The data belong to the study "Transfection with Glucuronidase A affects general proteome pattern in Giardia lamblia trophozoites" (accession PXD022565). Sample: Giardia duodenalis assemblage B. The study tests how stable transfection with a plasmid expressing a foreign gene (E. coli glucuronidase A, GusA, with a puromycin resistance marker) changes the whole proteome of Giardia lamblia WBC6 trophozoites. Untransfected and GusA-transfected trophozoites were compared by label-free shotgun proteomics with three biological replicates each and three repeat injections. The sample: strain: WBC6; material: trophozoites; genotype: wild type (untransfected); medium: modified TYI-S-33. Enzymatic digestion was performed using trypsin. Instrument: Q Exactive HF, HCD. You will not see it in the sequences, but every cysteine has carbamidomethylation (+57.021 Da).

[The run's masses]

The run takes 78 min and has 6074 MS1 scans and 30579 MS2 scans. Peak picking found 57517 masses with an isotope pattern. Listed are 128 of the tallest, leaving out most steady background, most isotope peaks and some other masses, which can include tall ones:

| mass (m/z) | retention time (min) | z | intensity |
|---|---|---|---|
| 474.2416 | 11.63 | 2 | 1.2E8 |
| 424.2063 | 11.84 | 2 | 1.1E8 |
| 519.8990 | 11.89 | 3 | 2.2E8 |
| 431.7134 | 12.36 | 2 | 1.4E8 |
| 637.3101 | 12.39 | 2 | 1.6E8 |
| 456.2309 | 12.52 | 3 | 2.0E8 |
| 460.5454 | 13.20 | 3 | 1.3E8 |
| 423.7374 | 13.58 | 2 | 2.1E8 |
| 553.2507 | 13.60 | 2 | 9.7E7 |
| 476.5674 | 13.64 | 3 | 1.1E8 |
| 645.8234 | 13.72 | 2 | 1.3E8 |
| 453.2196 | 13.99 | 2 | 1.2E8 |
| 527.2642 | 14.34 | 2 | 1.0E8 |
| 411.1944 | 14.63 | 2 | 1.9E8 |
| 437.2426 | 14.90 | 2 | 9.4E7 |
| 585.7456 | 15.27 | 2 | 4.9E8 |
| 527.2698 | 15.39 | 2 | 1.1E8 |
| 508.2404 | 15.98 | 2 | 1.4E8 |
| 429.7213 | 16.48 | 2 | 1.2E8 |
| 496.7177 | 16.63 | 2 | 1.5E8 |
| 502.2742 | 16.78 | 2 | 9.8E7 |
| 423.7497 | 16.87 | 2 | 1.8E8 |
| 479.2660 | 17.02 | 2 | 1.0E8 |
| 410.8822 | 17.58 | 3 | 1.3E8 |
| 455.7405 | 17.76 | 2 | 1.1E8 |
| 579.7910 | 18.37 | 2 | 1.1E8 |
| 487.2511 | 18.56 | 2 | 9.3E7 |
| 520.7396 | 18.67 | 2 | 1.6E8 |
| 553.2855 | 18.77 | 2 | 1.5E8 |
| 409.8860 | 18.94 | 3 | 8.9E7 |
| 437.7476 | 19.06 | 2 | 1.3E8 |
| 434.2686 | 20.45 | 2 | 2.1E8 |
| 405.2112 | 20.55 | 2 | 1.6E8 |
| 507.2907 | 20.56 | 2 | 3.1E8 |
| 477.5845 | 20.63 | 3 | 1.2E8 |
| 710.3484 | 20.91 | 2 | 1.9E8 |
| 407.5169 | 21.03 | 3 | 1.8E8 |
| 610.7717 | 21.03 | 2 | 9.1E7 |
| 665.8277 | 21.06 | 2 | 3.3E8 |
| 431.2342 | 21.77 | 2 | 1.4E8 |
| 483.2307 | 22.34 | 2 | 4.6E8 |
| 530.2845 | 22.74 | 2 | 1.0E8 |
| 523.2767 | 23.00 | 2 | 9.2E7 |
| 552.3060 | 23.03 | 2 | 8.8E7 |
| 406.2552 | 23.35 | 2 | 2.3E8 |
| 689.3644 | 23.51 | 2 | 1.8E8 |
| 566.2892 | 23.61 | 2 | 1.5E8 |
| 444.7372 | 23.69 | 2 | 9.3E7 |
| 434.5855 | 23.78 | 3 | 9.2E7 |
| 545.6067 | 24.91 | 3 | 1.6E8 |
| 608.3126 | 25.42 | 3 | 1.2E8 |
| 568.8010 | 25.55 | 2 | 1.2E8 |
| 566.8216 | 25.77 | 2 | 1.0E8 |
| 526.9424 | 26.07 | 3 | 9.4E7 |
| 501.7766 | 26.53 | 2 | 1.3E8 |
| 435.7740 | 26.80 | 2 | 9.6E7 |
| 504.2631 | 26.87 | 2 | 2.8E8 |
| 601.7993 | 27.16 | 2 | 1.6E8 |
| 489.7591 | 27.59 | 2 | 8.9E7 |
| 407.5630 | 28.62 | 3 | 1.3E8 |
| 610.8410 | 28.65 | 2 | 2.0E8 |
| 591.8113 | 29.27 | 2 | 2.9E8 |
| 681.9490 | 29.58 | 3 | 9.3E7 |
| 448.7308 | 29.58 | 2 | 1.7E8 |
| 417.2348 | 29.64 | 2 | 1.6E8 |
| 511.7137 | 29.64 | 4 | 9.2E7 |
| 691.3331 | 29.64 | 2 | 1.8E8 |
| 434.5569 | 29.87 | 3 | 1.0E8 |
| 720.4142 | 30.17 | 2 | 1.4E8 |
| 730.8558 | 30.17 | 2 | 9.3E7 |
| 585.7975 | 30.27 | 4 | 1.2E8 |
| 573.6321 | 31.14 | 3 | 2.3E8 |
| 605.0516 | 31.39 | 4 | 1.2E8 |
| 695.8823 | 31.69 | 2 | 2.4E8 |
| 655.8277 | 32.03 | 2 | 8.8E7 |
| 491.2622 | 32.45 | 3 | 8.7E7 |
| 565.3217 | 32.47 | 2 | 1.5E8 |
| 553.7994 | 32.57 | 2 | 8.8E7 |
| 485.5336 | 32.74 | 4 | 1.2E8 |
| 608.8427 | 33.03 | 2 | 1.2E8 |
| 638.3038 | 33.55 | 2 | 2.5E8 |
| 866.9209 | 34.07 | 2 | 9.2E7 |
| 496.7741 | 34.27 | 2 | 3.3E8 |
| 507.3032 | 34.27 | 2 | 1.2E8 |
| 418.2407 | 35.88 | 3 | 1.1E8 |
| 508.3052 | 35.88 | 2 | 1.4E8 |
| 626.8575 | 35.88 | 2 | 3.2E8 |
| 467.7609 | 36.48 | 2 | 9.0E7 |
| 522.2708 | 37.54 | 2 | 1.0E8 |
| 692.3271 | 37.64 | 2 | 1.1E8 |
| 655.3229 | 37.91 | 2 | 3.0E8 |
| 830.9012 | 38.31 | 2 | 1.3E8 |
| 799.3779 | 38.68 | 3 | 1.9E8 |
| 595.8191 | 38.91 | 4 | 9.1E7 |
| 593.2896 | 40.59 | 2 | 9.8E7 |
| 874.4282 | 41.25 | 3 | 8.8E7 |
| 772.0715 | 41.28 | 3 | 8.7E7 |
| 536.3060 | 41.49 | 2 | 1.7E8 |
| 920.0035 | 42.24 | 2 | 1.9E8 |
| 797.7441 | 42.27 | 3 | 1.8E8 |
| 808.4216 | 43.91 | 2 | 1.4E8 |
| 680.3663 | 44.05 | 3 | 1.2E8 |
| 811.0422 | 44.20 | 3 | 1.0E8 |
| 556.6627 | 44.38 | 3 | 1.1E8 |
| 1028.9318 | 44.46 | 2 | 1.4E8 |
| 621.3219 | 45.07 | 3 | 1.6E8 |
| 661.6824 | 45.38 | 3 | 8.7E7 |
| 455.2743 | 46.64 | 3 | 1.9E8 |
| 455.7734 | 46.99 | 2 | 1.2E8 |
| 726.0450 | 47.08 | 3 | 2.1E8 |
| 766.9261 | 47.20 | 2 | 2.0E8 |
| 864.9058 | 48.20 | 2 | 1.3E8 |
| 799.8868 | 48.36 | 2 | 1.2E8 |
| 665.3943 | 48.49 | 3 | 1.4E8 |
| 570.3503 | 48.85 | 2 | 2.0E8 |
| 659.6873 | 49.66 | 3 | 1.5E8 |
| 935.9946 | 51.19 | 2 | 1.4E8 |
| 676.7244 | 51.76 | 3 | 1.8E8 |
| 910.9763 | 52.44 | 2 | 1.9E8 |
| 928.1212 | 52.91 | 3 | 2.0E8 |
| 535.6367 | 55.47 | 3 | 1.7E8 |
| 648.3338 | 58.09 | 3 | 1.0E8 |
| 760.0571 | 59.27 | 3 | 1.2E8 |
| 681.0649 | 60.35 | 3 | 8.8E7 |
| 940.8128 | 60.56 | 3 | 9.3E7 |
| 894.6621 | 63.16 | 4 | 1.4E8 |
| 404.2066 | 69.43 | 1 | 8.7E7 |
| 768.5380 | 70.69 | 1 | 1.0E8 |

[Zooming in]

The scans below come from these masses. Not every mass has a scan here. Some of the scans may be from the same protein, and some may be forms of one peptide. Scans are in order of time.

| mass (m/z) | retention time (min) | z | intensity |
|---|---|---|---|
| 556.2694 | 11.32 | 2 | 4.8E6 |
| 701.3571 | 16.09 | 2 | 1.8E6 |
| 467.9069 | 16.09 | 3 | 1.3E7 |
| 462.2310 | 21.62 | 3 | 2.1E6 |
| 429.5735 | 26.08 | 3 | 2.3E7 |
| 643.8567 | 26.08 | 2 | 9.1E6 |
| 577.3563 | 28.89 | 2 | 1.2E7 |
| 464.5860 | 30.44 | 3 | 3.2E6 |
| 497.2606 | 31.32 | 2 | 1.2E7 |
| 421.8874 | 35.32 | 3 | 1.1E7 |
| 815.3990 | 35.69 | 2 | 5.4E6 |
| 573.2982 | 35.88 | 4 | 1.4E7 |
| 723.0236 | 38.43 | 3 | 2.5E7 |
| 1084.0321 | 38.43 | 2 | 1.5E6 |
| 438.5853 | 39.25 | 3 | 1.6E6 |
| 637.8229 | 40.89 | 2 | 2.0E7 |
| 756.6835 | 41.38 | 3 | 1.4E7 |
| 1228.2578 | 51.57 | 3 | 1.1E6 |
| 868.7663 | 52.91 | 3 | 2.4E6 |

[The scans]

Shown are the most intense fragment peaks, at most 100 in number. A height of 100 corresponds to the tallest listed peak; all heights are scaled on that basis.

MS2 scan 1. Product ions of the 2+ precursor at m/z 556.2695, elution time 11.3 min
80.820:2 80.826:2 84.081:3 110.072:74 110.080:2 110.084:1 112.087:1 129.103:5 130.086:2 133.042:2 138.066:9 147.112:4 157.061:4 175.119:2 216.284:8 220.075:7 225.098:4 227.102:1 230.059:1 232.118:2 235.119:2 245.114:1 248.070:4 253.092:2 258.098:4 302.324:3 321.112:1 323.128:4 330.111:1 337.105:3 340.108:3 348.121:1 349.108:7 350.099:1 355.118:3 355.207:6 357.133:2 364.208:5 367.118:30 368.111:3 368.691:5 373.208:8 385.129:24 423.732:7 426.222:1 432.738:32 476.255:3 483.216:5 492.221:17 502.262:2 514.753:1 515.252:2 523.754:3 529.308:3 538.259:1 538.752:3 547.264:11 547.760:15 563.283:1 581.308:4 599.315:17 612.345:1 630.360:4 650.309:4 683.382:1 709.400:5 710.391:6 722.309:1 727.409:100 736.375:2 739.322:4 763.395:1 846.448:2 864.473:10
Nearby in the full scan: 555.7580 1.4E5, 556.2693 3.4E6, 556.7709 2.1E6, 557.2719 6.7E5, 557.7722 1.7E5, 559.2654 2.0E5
Possible peptides:
1. CSHPTRPEK	confident
Protein: Ribosomal protein L15 (QR46_4388, A0A132NNJ2)
Assignments: y1 (147.112), y3 (373.208), y4 (529.308), y5 (630.360), y6 (727.409), y6^2 (364.208), y7 (864.473), y7^2 (432.738), y8^2 (476.255), b2 (248.070), b3 (385.129), b8^2 (483.216), y1-H2O (129.103), y1-NH3 (130.086), y5-H2O (612.345), y6-H2O (709.400), y6-H2O^2 (355.207), y7-H2O^2 (423.732), b2-H2O (230.059), b3-H2O (367.118), b6-NH3 (722.309), a1 (133.042), a2 (220.075), a3 (357.133), precursor-H2O^2 (547.264), precursor-NH3^2 (547.760), int(SH) (225.098), int(PE) (227.102), int(HP) (235.119), int(PTRPE) (581.308), immonium K-NH3 (84.081), immonium H (110.072), immonium R-NH3 (112.087)

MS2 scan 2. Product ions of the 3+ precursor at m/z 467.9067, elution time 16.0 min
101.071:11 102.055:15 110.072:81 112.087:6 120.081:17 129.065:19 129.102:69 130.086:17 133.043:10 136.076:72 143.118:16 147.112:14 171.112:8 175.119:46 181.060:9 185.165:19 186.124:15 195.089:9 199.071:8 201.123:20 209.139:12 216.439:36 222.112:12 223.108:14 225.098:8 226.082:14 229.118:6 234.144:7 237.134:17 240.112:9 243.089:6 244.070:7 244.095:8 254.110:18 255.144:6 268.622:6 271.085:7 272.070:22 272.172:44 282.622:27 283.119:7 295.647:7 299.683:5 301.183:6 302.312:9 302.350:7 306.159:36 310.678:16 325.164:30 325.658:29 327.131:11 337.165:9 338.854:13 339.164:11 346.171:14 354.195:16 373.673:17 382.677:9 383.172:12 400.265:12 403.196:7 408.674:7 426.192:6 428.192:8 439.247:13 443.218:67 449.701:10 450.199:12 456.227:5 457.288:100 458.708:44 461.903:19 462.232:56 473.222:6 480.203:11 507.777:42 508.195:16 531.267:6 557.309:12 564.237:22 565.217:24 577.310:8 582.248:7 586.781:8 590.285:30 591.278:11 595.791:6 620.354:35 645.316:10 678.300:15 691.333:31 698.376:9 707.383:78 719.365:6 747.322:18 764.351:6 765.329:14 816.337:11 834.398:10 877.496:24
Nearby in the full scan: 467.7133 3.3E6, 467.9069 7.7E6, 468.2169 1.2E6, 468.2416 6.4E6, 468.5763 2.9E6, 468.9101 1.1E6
Possible peptides:
1. QCVHGISYGKPR	confident
Protein: Ribosomal protein L15 (QR46_4388, A0A132NNJ2)
Assignments: y1 (175.119), y2 (272.172), y3 (400.265), y4 (457.288), y5 (620.354), y5^2 (310.678), y6 (707.383), y6^2 (354.195), y8 (877.496), y8^2 (439.247), y9^2 (507.777), y9^3 (338.854), y10^2 (557.309), b5 (582.248), b8^2 (473.222), y2-NH3 (255.144), b2-H2O (271.085), b2-NH3 (272.070), b4-NH3 (508.195), b4-H2O^2 (254.110), b5-H2O (564.237), b5-NH3 (565.217), b5-H2O^2 (282.622), b6-NH3 (678.300), b6-H2O^2 (339.164), b7-H2O (764.351), b7-NH3 (765.329), b7-H2O^2 (382.677), b7-NH3^2 (383.172), a1 (101.071), precursor-H2O^3 (461.903), precursor-NH3^3 (462.232), int(GI-CO) (143.118), int(GI) (171.112), int(GK) (186.124), int(HG) (195.089), int(IS) (201.123), int(VH-CO) (209.139), int(VH) (237.134), immonium H (110.072), immonium R-NH3 (112.087), immonium C(cam) (133.043), immonium Y (136.076)

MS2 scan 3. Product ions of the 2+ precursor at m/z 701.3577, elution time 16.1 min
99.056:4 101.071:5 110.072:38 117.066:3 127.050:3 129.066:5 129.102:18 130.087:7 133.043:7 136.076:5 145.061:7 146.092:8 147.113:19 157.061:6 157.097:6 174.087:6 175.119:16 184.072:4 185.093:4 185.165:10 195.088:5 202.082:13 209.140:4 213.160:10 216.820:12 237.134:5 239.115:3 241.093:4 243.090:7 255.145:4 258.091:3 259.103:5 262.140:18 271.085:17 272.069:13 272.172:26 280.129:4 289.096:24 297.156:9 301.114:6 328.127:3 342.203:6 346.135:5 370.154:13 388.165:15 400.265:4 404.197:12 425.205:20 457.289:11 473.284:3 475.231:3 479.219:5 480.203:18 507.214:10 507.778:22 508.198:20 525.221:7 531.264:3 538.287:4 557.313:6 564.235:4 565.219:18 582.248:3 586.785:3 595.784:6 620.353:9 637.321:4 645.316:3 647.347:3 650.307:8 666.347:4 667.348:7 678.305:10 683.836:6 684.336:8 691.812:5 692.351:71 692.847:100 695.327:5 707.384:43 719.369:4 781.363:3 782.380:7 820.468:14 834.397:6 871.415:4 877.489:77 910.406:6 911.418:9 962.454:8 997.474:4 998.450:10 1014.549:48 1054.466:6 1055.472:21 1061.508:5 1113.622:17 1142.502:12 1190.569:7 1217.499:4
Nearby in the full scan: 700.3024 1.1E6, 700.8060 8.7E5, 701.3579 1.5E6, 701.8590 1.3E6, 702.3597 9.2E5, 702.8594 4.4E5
The same neutral mass as scan 2, at another charge and at about the same time. Recurring here: scan 2's y2, y3, y4, y5, y6, y8, y9^2 and y10^2.
Possible peptides:
1. QCVHGISYGKPR	confident
Protein: Ribosomal protein L15 (QR46_4388, A0A132NNJ2)
Assignments: y1 (175.119), y2 (272.172), y3 (400.265), y4 (457.289), y5 (620.353), y6 (707.384), y7 (820.468), y8 (877.489), y9 (1014.549), y9^2 (507.778), y10 (1113.622), y10^2 (557.313), y11^2 (637.321), b2 (289.096), b3 (388.165), b4 (525.221), b5 (582.248), b6 (695.327), y2-NH3 (255.145), b2-H2O (271.085), b2-NH3 (272.069), b3-H2O (370.154), b4-H2O (507.214), b4-NH3 (508.198), b5-H2O (564.235), b5-NH3 (565.219), b6-NH3 (678.305), a1 (101.071), precursor-H2O^2 (692.351), precursor-NH3^2 (692.847), int(HG) (195.088), int(VH-CO) (209.140), int(VH) (237.134), immonium H (110.072), immonium C(cam) (133.043), immonium Y (136.076)
Another precursor seems to contribute: GSNSGSEDQIYDK (2+, m/z 700.30): b2 (145.061), y1 (147.113), b3 (259.103), y2 (262.140), b4 (346.135), y3 (425.205), y4 (538.287), y5 (666.347), y9 (1054.466)

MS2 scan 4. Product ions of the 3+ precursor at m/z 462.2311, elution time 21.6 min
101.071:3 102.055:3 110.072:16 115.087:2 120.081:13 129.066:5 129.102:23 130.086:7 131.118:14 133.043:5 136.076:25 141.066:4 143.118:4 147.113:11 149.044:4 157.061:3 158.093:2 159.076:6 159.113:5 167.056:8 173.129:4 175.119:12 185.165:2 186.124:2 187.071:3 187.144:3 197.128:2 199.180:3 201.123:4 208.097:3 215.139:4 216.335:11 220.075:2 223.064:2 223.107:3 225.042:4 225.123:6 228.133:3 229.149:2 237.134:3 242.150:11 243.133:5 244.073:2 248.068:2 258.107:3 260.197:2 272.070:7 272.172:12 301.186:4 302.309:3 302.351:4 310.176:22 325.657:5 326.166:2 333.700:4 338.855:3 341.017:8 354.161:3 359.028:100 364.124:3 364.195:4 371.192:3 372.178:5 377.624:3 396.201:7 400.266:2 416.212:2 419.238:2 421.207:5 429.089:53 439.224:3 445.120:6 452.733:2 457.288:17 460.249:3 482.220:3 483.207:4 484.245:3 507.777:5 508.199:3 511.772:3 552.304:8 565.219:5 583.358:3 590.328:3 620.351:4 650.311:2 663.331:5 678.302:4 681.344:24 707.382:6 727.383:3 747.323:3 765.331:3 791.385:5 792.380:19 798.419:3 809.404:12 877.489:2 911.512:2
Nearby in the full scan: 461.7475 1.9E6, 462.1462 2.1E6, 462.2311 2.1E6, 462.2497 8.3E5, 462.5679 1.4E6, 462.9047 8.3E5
Against scan 2, this peptide measures about 17.03 Da lighter. Shared peaks include scan 2's y2, y3, y4, y5, y6, y8, y9^2 and y9^3. Moved by the same mass: that scan's b5 to 565.219.
Possible peptides:
1. [Gln->pyro-Glu]-QCVHGISYGKPR	confident
Protein: Ribosomal protein L15 (QR46_4388, A0A132NNJ2)
Assignments: y1 (175.119), y2 (272.172), y3 (400.266), y4 (457.288), y4^2 (229.149), y5 (620.351), y6 (707.382), y8 (877.489), y9^2 (507.777), y9^3 (338.855), b2 (272.070), b4 (508.199), b5 (565.219), b6 (678.302), b7 (765.331), y1-NH3 (158.093), b7-H2O (747.323), a2 (244.073), a6 (650.311), immonium Q (101.071), immonium H (110.072), immonium C(cam) (133.043), immonium Y (136.076)

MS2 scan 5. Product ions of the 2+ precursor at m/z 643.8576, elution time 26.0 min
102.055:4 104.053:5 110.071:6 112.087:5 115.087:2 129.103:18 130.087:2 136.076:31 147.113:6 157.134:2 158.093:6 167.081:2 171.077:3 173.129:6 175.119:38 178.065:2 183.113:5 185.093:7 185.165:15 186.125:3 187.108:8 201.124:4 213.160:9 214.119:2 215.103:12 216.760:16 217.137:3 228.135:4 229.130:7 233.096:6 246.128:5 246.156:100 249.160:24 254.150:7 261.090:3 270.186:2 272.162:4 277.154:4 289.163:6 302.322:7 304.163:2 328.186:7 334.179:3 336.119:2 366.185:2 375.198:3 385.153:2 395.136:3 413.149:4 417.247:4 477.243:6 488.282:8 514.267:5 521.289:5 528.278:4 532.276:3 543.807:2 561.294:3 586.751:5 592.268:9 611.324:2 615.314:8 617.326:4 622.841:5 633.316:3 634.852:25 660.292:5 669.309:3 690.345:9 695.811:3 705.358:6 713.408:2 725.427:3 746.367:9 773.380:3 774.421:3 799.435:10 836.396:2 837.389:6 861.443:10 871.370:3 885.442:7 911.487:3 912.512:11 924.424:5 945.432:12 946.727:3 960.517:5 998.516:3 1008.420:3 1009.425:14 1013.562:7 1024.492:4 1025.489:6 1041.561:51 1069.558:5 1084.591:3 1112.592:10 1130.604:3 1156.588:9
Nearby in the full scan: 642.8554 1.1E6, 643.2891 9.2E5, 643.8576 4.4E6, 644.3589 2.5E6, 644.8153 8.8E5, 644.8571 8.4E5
Possible peptides:
1. ISALREELEAR	confident
Assignments: y1 (175.119), y2 (246.156), y3 (375.198), y4 (488.282), y5 (617.326), y6 (746.367), y9^2 (543.807), b2 (201.124), b3 (272.162), b7 (799.435), b8 (912.512), b9 (1041.561), b9^2 (521.289), b10 (1112.592), y1-NH3 (158.093), y2-NH3 (229.130), y7-NH3 (885.442), y8-NH3 (998.516), y9-NH3 (1069.558), y10-NH3 (1156.588), b2-H2O (183.113), b3-H2O (254.150), a2 (173.129), a9 (1013.562), precursor-H2O^2 (634.852), int(LREE) (528.278), immonium E (102.055), immonium R-NH3 (112.087)
Another precursor seems to contribute: EMTSMLDTSNR (2+, m/z 642.78): b2 (261.090), y2 (289.163), y4 (477.243), y5 (592.268), y6 (705.358), y7 (836.396)

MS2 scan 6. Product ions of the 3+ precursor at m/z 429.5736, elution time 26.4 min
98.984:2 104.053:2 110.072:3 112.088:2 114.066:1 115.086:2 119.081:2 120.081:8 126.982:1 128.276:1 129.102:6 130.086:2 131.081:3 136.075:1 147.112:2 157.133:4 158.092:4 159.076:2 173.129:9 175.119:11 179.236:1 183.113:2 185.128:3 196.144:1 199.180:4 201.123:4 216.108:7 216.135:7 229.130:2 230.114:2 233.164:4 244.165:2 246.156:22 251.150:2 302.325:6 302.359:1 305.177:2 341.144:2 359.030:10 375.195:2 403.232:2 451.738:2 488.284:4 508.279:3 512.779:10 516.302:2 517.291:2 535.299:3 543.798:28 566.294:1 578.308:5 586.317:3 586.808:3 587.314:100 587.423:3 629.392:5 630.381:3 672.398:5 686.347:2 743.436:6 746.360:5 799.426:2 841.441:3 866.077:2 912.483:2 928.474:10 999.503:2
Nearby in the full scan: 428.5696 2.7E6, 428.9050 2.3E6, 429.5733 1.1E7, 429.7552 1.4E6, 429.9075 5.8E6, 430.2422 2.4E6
The same neutral mass as scan 5, at another charge and at about the same time. Recurring here: that scan's b2, b7, y1, y2, y3, y4, y6 and y9^2.
Possible peptides:
1. ISALREELEAR	confident
Assignments: y1 (175.119), y2 (246.156), y3 (375.195), y4 (488.284), y6 (746.360), y7^2 (451.738), y8^2 (508.279), y9^2 (543.798), y10^2 (587.314), b2 (201.123), b7 (799.426), y1-NH3 (158.092), y2-NH3 (229.130), y10-H2O^2 (578.308), b2-H2O (183.113), a2 (173.129), a3 (244.165), int(SA-CO) (131.081), int(AL-CO) (157.133), int(SA) (159.076), int(AL) (185.128), immonium R-NH3 (112.088)

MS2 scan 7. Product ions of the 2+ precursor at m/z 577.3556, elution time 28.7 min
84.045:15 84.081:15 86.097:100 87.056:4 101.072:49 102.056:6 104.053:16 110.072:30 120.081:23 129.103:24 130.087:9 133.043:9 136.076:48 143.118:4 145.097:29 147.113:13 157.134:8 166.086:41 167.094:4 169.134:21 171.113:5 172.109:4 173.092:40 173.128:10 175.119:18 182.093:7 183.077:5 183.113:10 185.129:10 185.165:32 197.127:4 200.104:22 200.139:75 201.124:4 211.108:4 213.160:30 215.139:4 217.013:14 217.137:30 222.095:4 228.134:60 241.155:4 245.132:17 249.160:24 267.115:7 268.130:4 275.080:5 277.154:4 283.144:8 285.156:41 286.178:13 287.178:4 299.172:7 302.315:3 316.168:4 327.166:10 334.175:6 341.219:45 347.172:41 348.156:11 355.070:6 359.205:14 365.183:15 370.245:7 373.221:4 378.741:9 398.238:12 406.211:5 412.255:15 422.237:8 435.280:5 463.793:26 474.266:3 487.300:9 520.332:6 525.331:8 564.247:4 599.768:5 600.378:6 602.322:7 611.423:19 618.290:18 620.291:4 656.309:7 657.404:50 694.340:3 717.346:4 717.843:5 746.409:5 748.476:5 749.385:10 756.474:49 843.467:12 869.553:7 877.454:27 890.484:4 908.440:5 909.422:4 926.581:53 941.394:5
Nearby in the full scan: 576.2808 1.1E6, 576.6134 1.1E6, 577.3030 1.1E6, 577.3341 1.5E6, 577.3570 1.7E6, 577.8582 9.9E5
Possible peptides:
1. NIGIVGLKPSR	confident
Protein: Ribosomal protein L15 (QR46_4388, A0A132NNJ2)
Assignments: y1 (175.119), y3 (359.205), y4 (487.300), y5 (600.378), y6 (657.404), y7 (756.474), y7^2 (378.741), y8 (869.553), y8^2 (435.280), y9 (926.581), y9^2 (463.793), y10^2 (520.332), b2 (228.134), b3 (285.156), b4 (398.238), b2-NH3 (211.108), b3-NH3 (268.130), a1 (87.056), a2 (200.139), a4 (370.245), immonium K-NH3 (84.081), immonium L/I (86.097)

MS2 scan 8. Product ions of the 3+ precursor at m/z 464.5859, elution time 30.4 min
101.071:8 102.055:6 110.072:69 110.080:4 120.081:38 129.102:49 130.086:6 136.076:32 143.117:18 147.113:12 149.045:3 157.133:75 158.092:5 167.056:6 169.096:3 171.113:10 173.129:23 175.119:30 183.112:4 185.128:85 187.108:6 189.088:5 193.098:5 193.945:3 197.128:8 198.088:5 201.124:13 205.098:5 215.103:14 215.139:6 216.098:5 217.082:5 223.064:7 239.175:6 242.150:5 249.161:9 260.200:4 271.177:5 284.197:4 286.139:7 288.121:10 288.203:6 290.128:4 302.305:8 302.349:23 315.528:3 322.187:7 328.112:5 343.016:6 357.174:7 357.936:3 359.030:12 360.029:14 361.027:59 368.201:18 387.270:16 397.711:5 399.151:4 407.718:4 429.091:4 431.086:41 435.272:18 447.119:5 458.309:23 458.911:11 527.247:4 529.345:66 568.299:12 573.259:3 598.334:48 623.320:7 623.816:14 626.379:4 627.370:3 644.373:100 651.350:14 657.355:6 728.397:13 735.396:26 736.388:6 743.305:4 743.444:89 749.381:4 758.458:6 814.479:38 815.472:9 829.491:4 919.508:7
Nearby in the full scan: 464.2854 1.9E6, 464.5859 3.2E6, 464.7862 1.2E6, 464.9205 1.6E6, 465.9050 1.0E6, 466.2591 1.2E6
Possible peptides:
1. KQSEALHYLFR	confident
Protein: Ribosomal protein L15 (QR46_4388, A0A132NNJ2)
Assignments: y1 (175.119), y2 (322.187), y3 (435.272), y4 (598.334), y5 (735.396), y5^2 (368.201), y7 (919.508), y9^2 (568.299), b6 (657.355), b7^2 (397.711), y1-NH3 (158.092), y10-H2O^2 (623.320), y10-NH3^2 (623.816), b2-H2O^2 (120.081), b5-NH3 (527.247), precursor-NH3^3 (458.911), int(SEA) (288.121), immonium Q (101.071), immonium E (102.055), immonium H (110.072), immonium Y (136.076)
Another precursor seems to contribute: LAVDAAVIR (2+, m/z 464.28): b2 (185.128), b3 (284.197), y2 (288.203), y3 (387.270), y4 (458.309), y5 (529.345), y6 (644.373), y7 (743.444), y8 (814.479)

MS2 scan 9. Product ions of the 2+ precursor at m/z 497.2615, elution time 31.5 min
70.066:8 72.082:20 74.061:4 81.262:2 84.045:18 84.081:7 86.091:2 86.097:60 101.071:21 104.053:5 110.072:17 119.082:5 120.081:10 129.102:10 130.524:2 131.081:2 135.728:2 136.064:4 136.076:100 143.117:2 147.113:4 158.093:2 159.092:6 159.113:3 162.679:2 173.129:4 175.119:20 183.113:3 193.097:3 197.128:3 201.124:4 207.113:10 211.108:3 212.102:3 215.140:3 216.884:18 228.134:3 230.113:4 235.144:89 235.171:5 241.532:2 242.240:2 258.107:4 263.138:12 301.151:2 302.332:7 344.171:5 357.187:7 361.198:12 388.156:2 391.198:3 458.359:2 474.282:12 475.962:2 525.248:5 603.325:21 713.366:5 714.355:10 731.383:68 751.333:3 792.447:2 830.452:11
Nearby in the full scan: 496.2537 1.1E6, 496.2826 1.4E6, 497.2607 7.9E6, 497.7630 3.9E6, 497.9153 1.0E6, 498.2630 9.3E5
Possible peptides:
1. YVQELWR	confident
Protein: Ribosomal protein L15 (QR46_4388, A0A132NNJ2)
Assignments: y1 (175.119), y2 (361.198), y3 (474.282), y4 (603.325), y5 (731.383), y6 (830.452), b2 (263.138), b3 (391.198), y1-NH3 (158.093), y2-NH3 (344.171), y5-NH3 (714.355), y5-H2O^2 (357.187), a2 (235.144), int(VQ) (228.134), int(QE-CO) (230.113), int(QE) (258.107), immonium V (72.082), immonium E-H2O (84.045), immonium L/I (86.097), immonium Q (101.071), immonium Y (136.076), immonium W (159.092)

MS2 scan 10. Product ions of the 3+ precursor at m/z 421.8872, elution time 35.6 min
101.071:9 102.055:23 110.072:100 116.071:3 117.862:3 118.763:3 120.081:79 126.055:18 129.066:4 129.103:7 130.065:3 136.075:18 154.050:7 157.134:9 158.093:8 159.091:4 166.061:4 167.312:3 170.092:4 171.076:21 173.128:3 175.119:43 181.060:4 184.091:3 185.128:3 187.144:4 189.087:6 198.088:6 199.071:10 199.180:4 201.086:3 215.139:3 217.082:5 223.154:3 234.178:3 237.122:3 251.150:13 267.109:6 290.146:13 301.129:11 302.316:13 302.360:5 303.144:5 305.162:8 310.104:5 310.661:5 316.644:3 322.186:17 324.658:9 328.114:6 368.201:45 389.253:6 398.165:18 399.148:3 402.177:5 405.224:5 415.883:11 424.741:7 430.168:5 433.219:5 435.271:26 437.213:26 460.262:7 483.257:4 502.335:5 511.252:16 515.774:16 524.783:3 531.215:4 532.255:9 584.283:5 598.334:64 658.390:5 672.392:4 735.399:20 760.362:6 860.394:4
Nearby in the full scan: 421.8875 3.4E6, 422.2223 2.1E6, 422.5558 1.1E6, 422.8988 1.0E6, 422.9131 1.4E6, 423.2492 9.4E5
Against scan 8, the neutral mass is about 128.10 Da lighter. Shared peaks include scan 8's y1, y2, y3, y4, y5 and y5^2.
Possible peptides:
1. QSEALHYLFR	confident
Protein: Ribosomal protein L15 (QR46_4388, A0A132NNJ2)
Assignments: y1 (175.119), y2 (322.186), y3 (435.271), y4 (598.334), y5 (735.399), y5^2 (368.201), y6^2 (424.741), y7^2 (460.262), y8^2 (524.783), y1-NH3 (158.093), y2-NH3 (305.162), y8-H2O^2 (515.774), b2-H2O (198.088), b2-NH3 (199.071), b3-NH3 (328.114), b4-H2O (398.165), b4-NH3 (399.148), b5-H2O (511.252), b6-H2O^2 (324.658), a1 (101.071), precursor-H2O^3 (415.883), int(AL-CO) (157.134), int(AL) (185.128), int(SE-CO) (189.087), int(EA) (201.086), int(SE) (217.082), int(LH-CO) (223.154), int(LH) (251.150), int(HY) (301.129), immonium E (102.055), immonium H (110.072), immonium F (120.081), immonium Y (136.075)

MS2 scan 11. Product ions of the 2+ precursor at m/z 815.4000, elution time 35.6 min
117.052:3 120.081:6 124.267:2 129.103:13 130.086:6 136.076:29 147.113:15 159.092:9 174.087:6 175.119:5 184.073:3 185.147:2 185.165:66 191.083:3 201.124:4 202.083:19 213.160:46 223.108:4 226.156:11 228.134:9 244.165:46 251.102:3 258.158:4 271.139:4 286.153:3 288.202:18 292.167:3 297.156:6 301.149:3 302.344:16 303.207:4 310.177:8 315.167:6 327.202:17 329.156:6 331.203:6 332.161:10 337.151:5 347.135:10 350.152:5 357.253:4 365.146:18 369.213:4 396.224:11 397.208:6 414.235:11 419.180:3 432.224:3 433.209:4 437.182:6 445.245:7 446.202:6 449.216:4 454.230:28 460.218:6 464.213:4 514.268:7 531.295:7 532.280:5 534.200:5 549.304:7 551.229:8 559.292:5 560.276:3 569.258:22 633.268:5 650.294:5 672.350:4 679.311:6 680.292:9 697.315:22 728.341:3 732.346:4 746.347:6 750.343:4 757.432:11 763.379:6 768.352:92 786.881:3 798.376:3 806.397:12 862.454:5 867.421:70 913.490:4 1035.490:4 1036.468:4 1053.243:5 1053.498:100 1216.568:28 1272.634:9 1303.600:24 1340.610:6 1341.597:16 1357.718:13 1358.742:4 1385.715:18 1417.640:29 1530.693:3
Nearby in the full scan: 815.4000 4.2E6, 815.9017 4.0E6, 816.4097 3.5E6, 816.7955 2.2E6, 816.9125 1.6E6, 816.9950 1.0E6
Possible peptides:
1. VLNSYWVAQDGSYK	confident
Protein: Ribosomal protein L15 (QR46_4388, A0A132NNJ2)
Assignments: y1 (147.113), y2 (310.177), y3 (397.208), y4 (454.230), y5 (569.258), y6 (697.315), y7 (768.352), y8 (867.421), y9 (1053.498), y10 (1216.568), y11 (1303.600), y12 (1417.640), b2 (213.160), b3 (327.202), b4 (414.235), b6 (763.379), b7 (862.454), y1-H2O (129.103), y1-NH3 (130.086), y2-H2O (292.167), y6-H2O (679.311), y6-NH3 (680.292), y7-H2O (750.343), y9-H2O (1035.490), y9-NH3 (1036.468), b4-H2O (396.224), b5-H2O (559.292), b5-NH3 (560.276), b6-NH3 (746.347), a2 (185.165), precursor-H2O^2 (806.397), int(NS-CO) (174.087), int(NS-H2O) (184.073), int(NS) (202.083), int(SY-CO) (223.108), int(LN) (228.134), int(SY) (251.102), int(WV-CO) (258.158), int(WV) (286.153), int(LNS-H2O) (297.156), int(LNS) (315.167), int(NSY-H2O) (347.135), int(YW) (350.152), int(NSY) (365.146), int(SYW) (437.182), int(YWV) (449.216), int(NSYW) (551.229), immonium Y (136.076), immonium W (159.092)
Another precursor seems to contribute: DGRPFVQLSGTNLPK (2+, m/z 814.94): y2 (244.165), b3 (329.156), y3 (357.253), b6 (672.350), b8 (913.490), b12 (1272.634), b13 (1385.715)

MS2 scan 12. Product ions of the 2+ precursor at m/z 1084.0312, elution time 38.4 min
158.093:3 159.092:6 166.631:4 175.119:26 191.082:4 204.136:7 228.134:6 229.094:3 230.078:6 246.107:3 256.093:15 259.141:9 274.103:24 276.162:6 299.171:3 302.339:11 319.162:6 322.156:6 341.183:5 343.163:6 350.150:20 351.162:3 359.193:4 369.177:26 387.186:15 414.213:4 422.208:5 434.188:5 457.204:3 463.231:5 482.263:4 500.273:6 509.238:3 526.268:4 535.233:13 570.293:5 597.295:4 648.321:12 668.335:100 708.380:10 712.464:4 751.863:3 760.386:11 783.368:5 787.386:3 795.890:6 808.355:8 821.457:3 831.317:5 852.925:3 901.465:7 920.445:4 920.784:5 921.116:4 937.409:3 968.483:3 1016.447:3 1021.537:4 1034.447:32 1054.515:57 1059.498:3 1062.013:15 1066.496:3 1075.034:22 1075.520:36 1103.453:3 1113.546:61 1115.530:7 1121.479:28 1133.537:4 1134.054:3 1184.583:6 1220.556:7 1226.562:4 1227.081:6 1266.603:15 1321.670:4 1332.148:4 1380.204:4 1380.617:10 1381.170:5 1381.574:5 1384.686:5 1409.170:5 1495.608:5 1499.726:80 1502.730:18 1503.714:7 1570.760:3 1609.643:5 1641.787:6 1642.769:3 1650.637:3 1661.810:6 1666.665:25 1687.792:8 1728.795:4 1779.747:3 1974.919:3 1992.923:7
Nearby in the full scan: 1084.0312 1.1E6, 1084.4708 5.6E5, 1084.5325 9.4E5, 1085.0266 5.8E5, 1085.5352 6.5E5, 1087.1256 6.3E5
Possible peptides:
1. YWLNAPRPDATVDAASYTR	confident
Assignments: y1 (175.119), y2 (276.162), y4 (526.268), y5 (597.295), y6 (668.335), y7 (783.368), y10 (1054.515), y12 (1266.603), y14^2 (760.386), y15^2 (795.890), y16^2 (852.925), b2 (350.150), b3 (463.231), b5 (648.321), b7 (901.465), b9 (1113.546), b10 (1184.583), b12 (1384.686), b13 (1499.726), b14 (1570.760), b15 (1641.787), b18 (1992.923), y1-NH3 (158.093), y2-NH3 (259.141), y3-NH3 (422.208), y4-NH3 (509.238), y14-NH3 (1502.730), y14-NH3^2 (751.863), y15-NH3^2 (787.386), y16-NH3 (1687.792), b18-H2O (1974.919), a2 (322.156), precursor-H2O^2 (1075.034), precursor-NH3^2 (1075.520), int(LN) (228.134), int(LNA) (299.171), int(DATV) (387.186), int(WLN) (414.213), immonium W (159.092)

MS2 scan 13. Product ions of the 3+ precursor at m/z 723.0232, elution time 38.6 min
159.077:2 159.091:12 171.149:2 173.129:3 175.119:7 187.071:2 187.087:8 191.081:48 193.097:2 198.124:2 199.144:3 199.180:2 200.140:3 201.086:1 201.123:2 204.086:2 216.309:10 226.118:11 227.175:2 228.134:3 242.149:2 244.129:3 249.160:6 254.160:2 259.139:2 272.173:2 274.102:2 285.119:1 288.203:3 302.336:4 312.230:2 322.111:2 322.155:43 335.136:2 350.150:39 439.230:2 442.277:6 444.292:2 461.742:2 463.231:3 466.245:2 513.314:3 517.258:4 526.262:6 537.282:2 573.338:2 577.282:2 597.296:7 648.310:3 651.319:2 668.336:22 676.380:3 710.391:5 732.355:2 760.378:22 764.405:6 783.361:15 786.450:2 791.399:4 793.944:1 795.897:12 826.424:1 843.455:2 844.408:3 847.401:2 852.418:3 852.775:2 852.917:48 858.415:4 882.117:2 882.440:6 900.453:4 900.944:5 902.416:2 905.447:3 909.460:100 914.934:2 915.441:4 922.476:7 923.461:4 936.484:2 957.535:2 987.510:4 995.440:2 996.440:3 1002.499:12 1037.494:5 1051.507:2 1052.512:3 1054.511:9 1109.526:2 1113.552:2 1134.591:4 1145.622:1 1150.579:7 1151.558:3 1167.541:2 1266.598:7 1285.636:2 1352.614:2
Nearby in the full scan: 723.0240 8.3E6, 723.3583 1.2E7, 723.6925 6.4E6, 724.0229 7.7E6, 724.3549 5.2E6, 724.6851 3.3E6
The same neutral mass as scan 12, at another charge and at about the same time. The peaks in common include scan 12's y5, y6, y7, y10, y12, y14^2, y15^2 and y16^2.
Possible peptides:
1. YWLNAPRPDATVDAASYTR	confident
Assignments: y1 (175.119), y3 (439.230), y4 (526.262), y5 (597.296), y6 (668.336), y7 (783.361), y8 (882.440), y10 (1054.511), y12 (1266.598), y14^2 (760.378), y15^2 (795.897), y16^2 (852.917), y17^2 (909.460), y18^2 (1002.499), b2 (350.150), b3 (463.231), b4 (577.282), b5 (648.310), b9 (1113.552), b11 (1285.636), y2-NH3 (259.139), y10-NH3 (1037.494), y16-NH3^2 (844.408), y17-H2O^2 (900.453), y17-NH3^2 (900.944), a2 (322.155), int(AS) (159.077), int(TV-CO) (173.129), int(DA) (187.071), int(LN-CO) (200.140), int(TV) (201.123), int(LN) (228.134), int(PR) (254.160), int(PRPD) (466.245), int(PRPDA) (537.282), immonium W (159.091)

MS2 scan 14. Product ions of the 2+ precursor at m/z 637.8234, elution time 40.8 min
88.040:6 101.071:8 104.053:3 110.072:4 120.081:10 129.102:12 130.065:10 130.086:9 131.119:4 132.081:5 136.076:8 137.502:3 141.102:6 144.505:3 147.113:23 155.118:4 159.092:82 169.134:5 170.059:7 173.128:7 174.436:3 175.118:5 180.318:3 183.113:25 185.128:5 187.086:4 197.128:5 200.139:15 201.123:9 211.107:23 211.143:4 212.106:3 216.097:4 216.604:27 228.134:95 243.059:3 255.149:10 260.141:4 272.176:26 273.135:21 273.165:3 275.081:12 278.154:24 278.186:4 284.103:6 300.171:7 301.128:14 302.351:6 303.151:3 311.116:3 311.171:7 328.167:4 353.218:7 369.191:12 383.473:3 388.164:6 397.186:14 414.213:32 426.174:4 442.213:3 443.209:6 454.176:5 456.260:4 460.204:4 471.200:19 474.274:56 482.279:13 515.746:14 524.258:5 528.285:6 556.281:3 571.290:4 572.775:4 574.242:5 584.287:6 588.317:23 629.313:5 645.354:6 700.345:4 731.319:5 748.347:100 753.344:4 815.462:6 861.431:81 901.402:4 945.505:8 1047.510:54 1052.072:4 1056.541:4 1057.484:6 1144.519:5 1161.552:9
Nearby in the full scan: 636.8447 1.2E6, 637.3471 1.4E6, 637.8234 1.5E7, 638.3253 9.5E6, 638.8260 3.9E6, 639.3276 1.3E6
Possible peptides:
1. INWICNPVMK	confident
Protein: Ribosomal protein L15 (QR46_4388, A0A132NNJ2)
Assignments: y1 (147.113), y2 (278.154), y4 (474.274), y5 (588.317), y6 (748.347), y7 (861.431), y8 (1047.510), y8^2 (524.258), y9 (1161.552), b2 (228.134), b3 (414.213), y1-H2O (129.102), y1-NH3 (130.086), y2-H2O (260.141), y4-H2O (456.260), y5-NH3 (571.290), y6-NH3 (731.319), y8-NH3^2 (515.746), y9-NH3 (1144.519), b2-NH3 (211.107), b3-NH3 (397.186), a2 (200.139), precursor-NH3^2 (629.313), int(PV-CO) (169.134), int(PV) (197.128), int(WI-CO) (272.176), int(NW-CO) (273.135), int(CN) (275.081), int(WI) (300.171), int(NW) (301.128), int(NPV) (311.171), int(PVM) (328.167), int(ICN) (388.164), int(NPVM) (442.213), int(WIC) (460.204), int(CNPV) (471.200), int(NWIC) (574.242), immonium M (104.053), immonium W (159.092)

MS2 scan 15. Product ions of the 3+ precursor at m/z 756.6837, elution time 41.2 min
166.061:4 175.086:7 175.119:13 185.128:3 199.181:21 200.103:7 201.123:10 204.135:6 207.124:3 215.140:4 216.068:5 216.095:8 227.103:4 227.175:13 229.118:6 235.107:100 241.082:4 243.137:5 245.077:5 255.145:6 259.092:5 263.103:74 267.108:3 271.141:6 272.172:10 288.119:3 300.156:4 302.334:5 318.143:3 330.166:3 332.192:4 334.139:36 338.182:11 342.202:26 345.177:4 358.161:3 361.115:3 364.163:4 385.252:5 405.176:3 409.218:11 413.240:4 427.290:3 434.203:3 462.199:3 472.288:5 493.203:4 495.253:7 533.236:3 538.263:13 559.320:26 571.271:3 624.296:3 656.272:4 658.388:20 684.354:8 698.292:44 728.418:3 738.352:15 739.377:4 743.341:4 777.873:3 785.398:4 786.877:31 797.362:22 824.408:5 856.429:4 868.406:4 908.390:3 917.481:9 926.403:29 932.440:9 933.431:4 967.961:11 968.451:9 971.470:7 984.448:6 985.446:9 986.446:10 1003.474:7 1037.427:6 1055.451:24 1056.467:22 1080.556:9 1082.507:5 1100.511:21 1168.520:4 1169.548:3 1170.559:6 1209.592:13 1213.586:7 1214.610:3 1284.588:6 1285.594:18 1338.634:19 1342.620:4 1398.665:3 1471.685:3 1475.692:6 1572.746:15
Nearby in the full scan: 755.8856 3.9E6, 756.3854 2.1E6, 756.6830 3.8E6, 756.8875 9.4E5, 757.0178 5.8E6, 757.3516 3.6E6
Possible peptides:
1. DFAAGAYPHEEYCVVSSLPR	confident
Assignments: y1 (175.119), y2 (272.172), y3 (385.252), y4 (472.288), y5 (559.320), y6 (658.388), y8 (917.481), y9 (1080.556), y10 (1209.592), y11 (1338.634), y12 (1475.692), y12^2 (738.352), y13 (1572.746), y13^2 (786.877), y14^2 (868.406), y16^2 (932.440), y17^2 (967.961), y18^2 (1003.474), b2 (263.103), b3 (334.139), b4 (405.176), b5 (462.199), b6 (533.236), y2-NH3 (255.145), y13-H2O^2 (777.873), a2 (235.107), a5 (434.203), int(AAG) (200.103), int(SL) (201.123), int(EE-H2O) (241.082), int(EE) (259.092), int(HE) (267.108), int(AAGA) (271.141), int(PHE) (364.163), int(PHEE) (493.203), int(PHEEY) (656.272)
Another precursor seems to contribute: ILDIACSLEYQGK (2+, m/z 755.38): y2 (204.135), b2 (227.175), y3 (332.192), b3 (342.202), y4 (495.253), y5 (624.296), y8 (984.448)

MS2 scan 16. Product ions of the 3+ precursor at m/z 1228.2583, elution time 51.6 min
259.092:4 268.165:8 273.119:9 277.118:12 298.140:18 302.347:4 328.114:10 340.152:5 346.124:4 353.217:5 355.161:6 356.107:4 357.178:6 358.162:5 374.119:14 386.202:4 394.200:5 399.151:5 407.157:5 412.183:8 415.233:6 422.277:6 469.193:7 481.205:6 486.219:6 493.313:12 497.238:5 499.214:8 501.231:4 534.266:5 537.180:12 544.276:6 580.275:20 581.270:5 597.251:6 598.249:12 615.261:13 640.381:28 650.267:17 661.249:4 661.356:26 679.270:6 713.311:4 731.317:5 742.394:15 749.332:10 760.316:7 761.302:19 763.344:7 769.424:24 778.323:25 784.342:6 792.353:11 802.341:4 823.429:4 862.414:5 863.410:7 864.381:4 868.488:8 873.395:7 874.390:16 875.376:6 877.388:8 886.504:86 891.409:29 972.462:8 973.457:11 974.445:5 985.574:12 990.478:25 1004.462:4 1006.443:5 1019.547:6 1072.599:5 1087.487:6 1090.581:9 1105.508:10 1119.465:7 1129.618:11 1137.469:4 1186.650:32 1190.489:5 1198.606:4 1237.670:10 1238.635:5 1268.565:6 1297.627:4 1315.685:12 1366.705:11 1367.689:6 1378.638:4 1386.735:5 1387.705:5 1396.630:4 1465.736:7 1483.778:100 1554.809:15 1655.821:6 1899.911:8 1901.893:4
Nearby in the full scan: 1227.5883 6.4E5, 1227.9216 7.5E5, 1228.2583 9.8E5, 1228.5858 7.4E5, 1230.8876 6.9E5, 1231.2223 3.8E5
Possible peptides:
1. QIDEEYLVDYQSGQIDETAPAEGGSVPKPVAFEV as its M+2 isotope	confident
Assignments: y3 (394.200), y6 (661.356), y8 (886.504), y9 (985.574), y10 (1072.599), y11 (1129.618), y12 (1186.650), y13 (1315.685), y14 (1386.735), y15 (1483.778), y15^2 (742.394), y16 (1554.809), y19 (1899.911), b3 (357.178), b4 (486.219), b5 (615.261), b6 (778.323), b7 (891.409), b8 (990.478), b9 (1105.508), b10 (1268.565), b11 (1396.630), y8-H2O (868.488), b3-NH3 (340.152), b4-NH3 (469.193), b5-H2O (597.251), b6-H2O (760.316), b6-NH3 (761.302), b7-H2O (873.395), b7-NH3 (874.390), b8-H2O (972.462), b8-NH3 (973.457), b9-H2O (1087.487), a7 (863.410), int(EE) (259.092), int(PVA) (268.165), int(QSG) (273.119), int(FE) (277.118), int(PAE) (298.140), int(DET-H2O) (328.114), int(DET) (346.124), int(PAEG) (355.161), int(DEE-H2O) (356.107), int(IDE) (358.162), int(DEE) (374.119), int(SGQI) (386.202), int(DYQ) (407.157), int(PAEGG) (412.183), int(PVAF) (415.233), int(VPKP) (422.277), int(PKPVA) (493.313), int(PAEGGS) (499.214), int(DEEY) (537.180), int(PVAFE) (544.276), int(PKPVAF) (640.381), b5-H2O iso1 (598.249)

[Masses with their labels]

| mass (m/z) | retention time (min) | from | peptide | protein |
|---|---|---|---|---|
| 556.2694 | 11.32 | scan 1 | CSHPTRPEK | Ribosomal protein L15 (A0A132NNJ2) |
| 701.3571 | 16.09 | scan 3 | QCVHGISYGKPR | Ribosomal protein L15 (A0A132NNJ2) |
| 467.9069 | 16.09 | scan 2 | QCVHGISYGKPR | Ribosomal protein L15 (A0A132NNJ2) |
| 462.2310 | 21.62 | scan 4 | [Gln->pyro-Glu]-QCVHGISYGKPR | Ribosomal protein L15 (A0A132NNJ2) |
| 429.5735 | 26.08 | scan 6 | ISALREELEAR | - |
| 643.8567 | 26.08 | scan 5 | ISALREELEAR | - |
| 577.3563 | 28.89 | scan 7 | NIGIVGLKPSR | Ribosomal protein L15 (A0A132NNJ2) |
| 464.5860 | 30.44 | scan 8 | KQSEALHYLFR | Ribosomal protein L15 (A0A132NNJ2) |
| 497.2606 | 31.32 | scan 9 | YVQELWR | Ribosomal protein L15 (A0A132NNJ2) |
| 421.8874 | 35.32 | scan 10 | QSEALHYLFR | Ribosomal protein L15 (A0A132NNJ2) |
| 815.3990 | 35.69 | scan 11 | VLNSYWVAQDGSYK | Ribosomal protein L15 (A0A132NNJ2) |
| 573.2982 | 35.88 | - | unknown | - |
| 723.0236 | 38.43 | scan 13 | YWLNAPRPDATVDAASYTR | - |
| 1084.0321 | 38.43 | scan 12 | YWLNAPRPDATVDAASYTR | - |
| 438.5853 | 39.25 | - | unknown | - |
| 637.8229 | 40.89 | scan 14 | INWICNPVMK | Ribosomal protein L15 (A0A132NNJ2) |
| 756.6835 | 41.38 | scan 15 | DFAAGAYPHEEYCVVSSLPR | - |
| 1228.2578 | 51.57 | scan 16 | QIDEEYLVDYQSGQIDETAPAEGGSVPKPVAFEV as its M+2 isotope | - |
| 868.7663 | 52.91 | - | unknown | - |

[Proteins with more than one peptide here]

- Scans 1, 2, 3, 4, 7, 8, 9, 10, 11 and 14: 8 peptides of Ribosomal protein L15 (QR46_4388, A0A132NNJ2). These scans cover residues 6-12, 14-24, 39-47, 74-96, 115-128 and 148-157 of its 204 residues.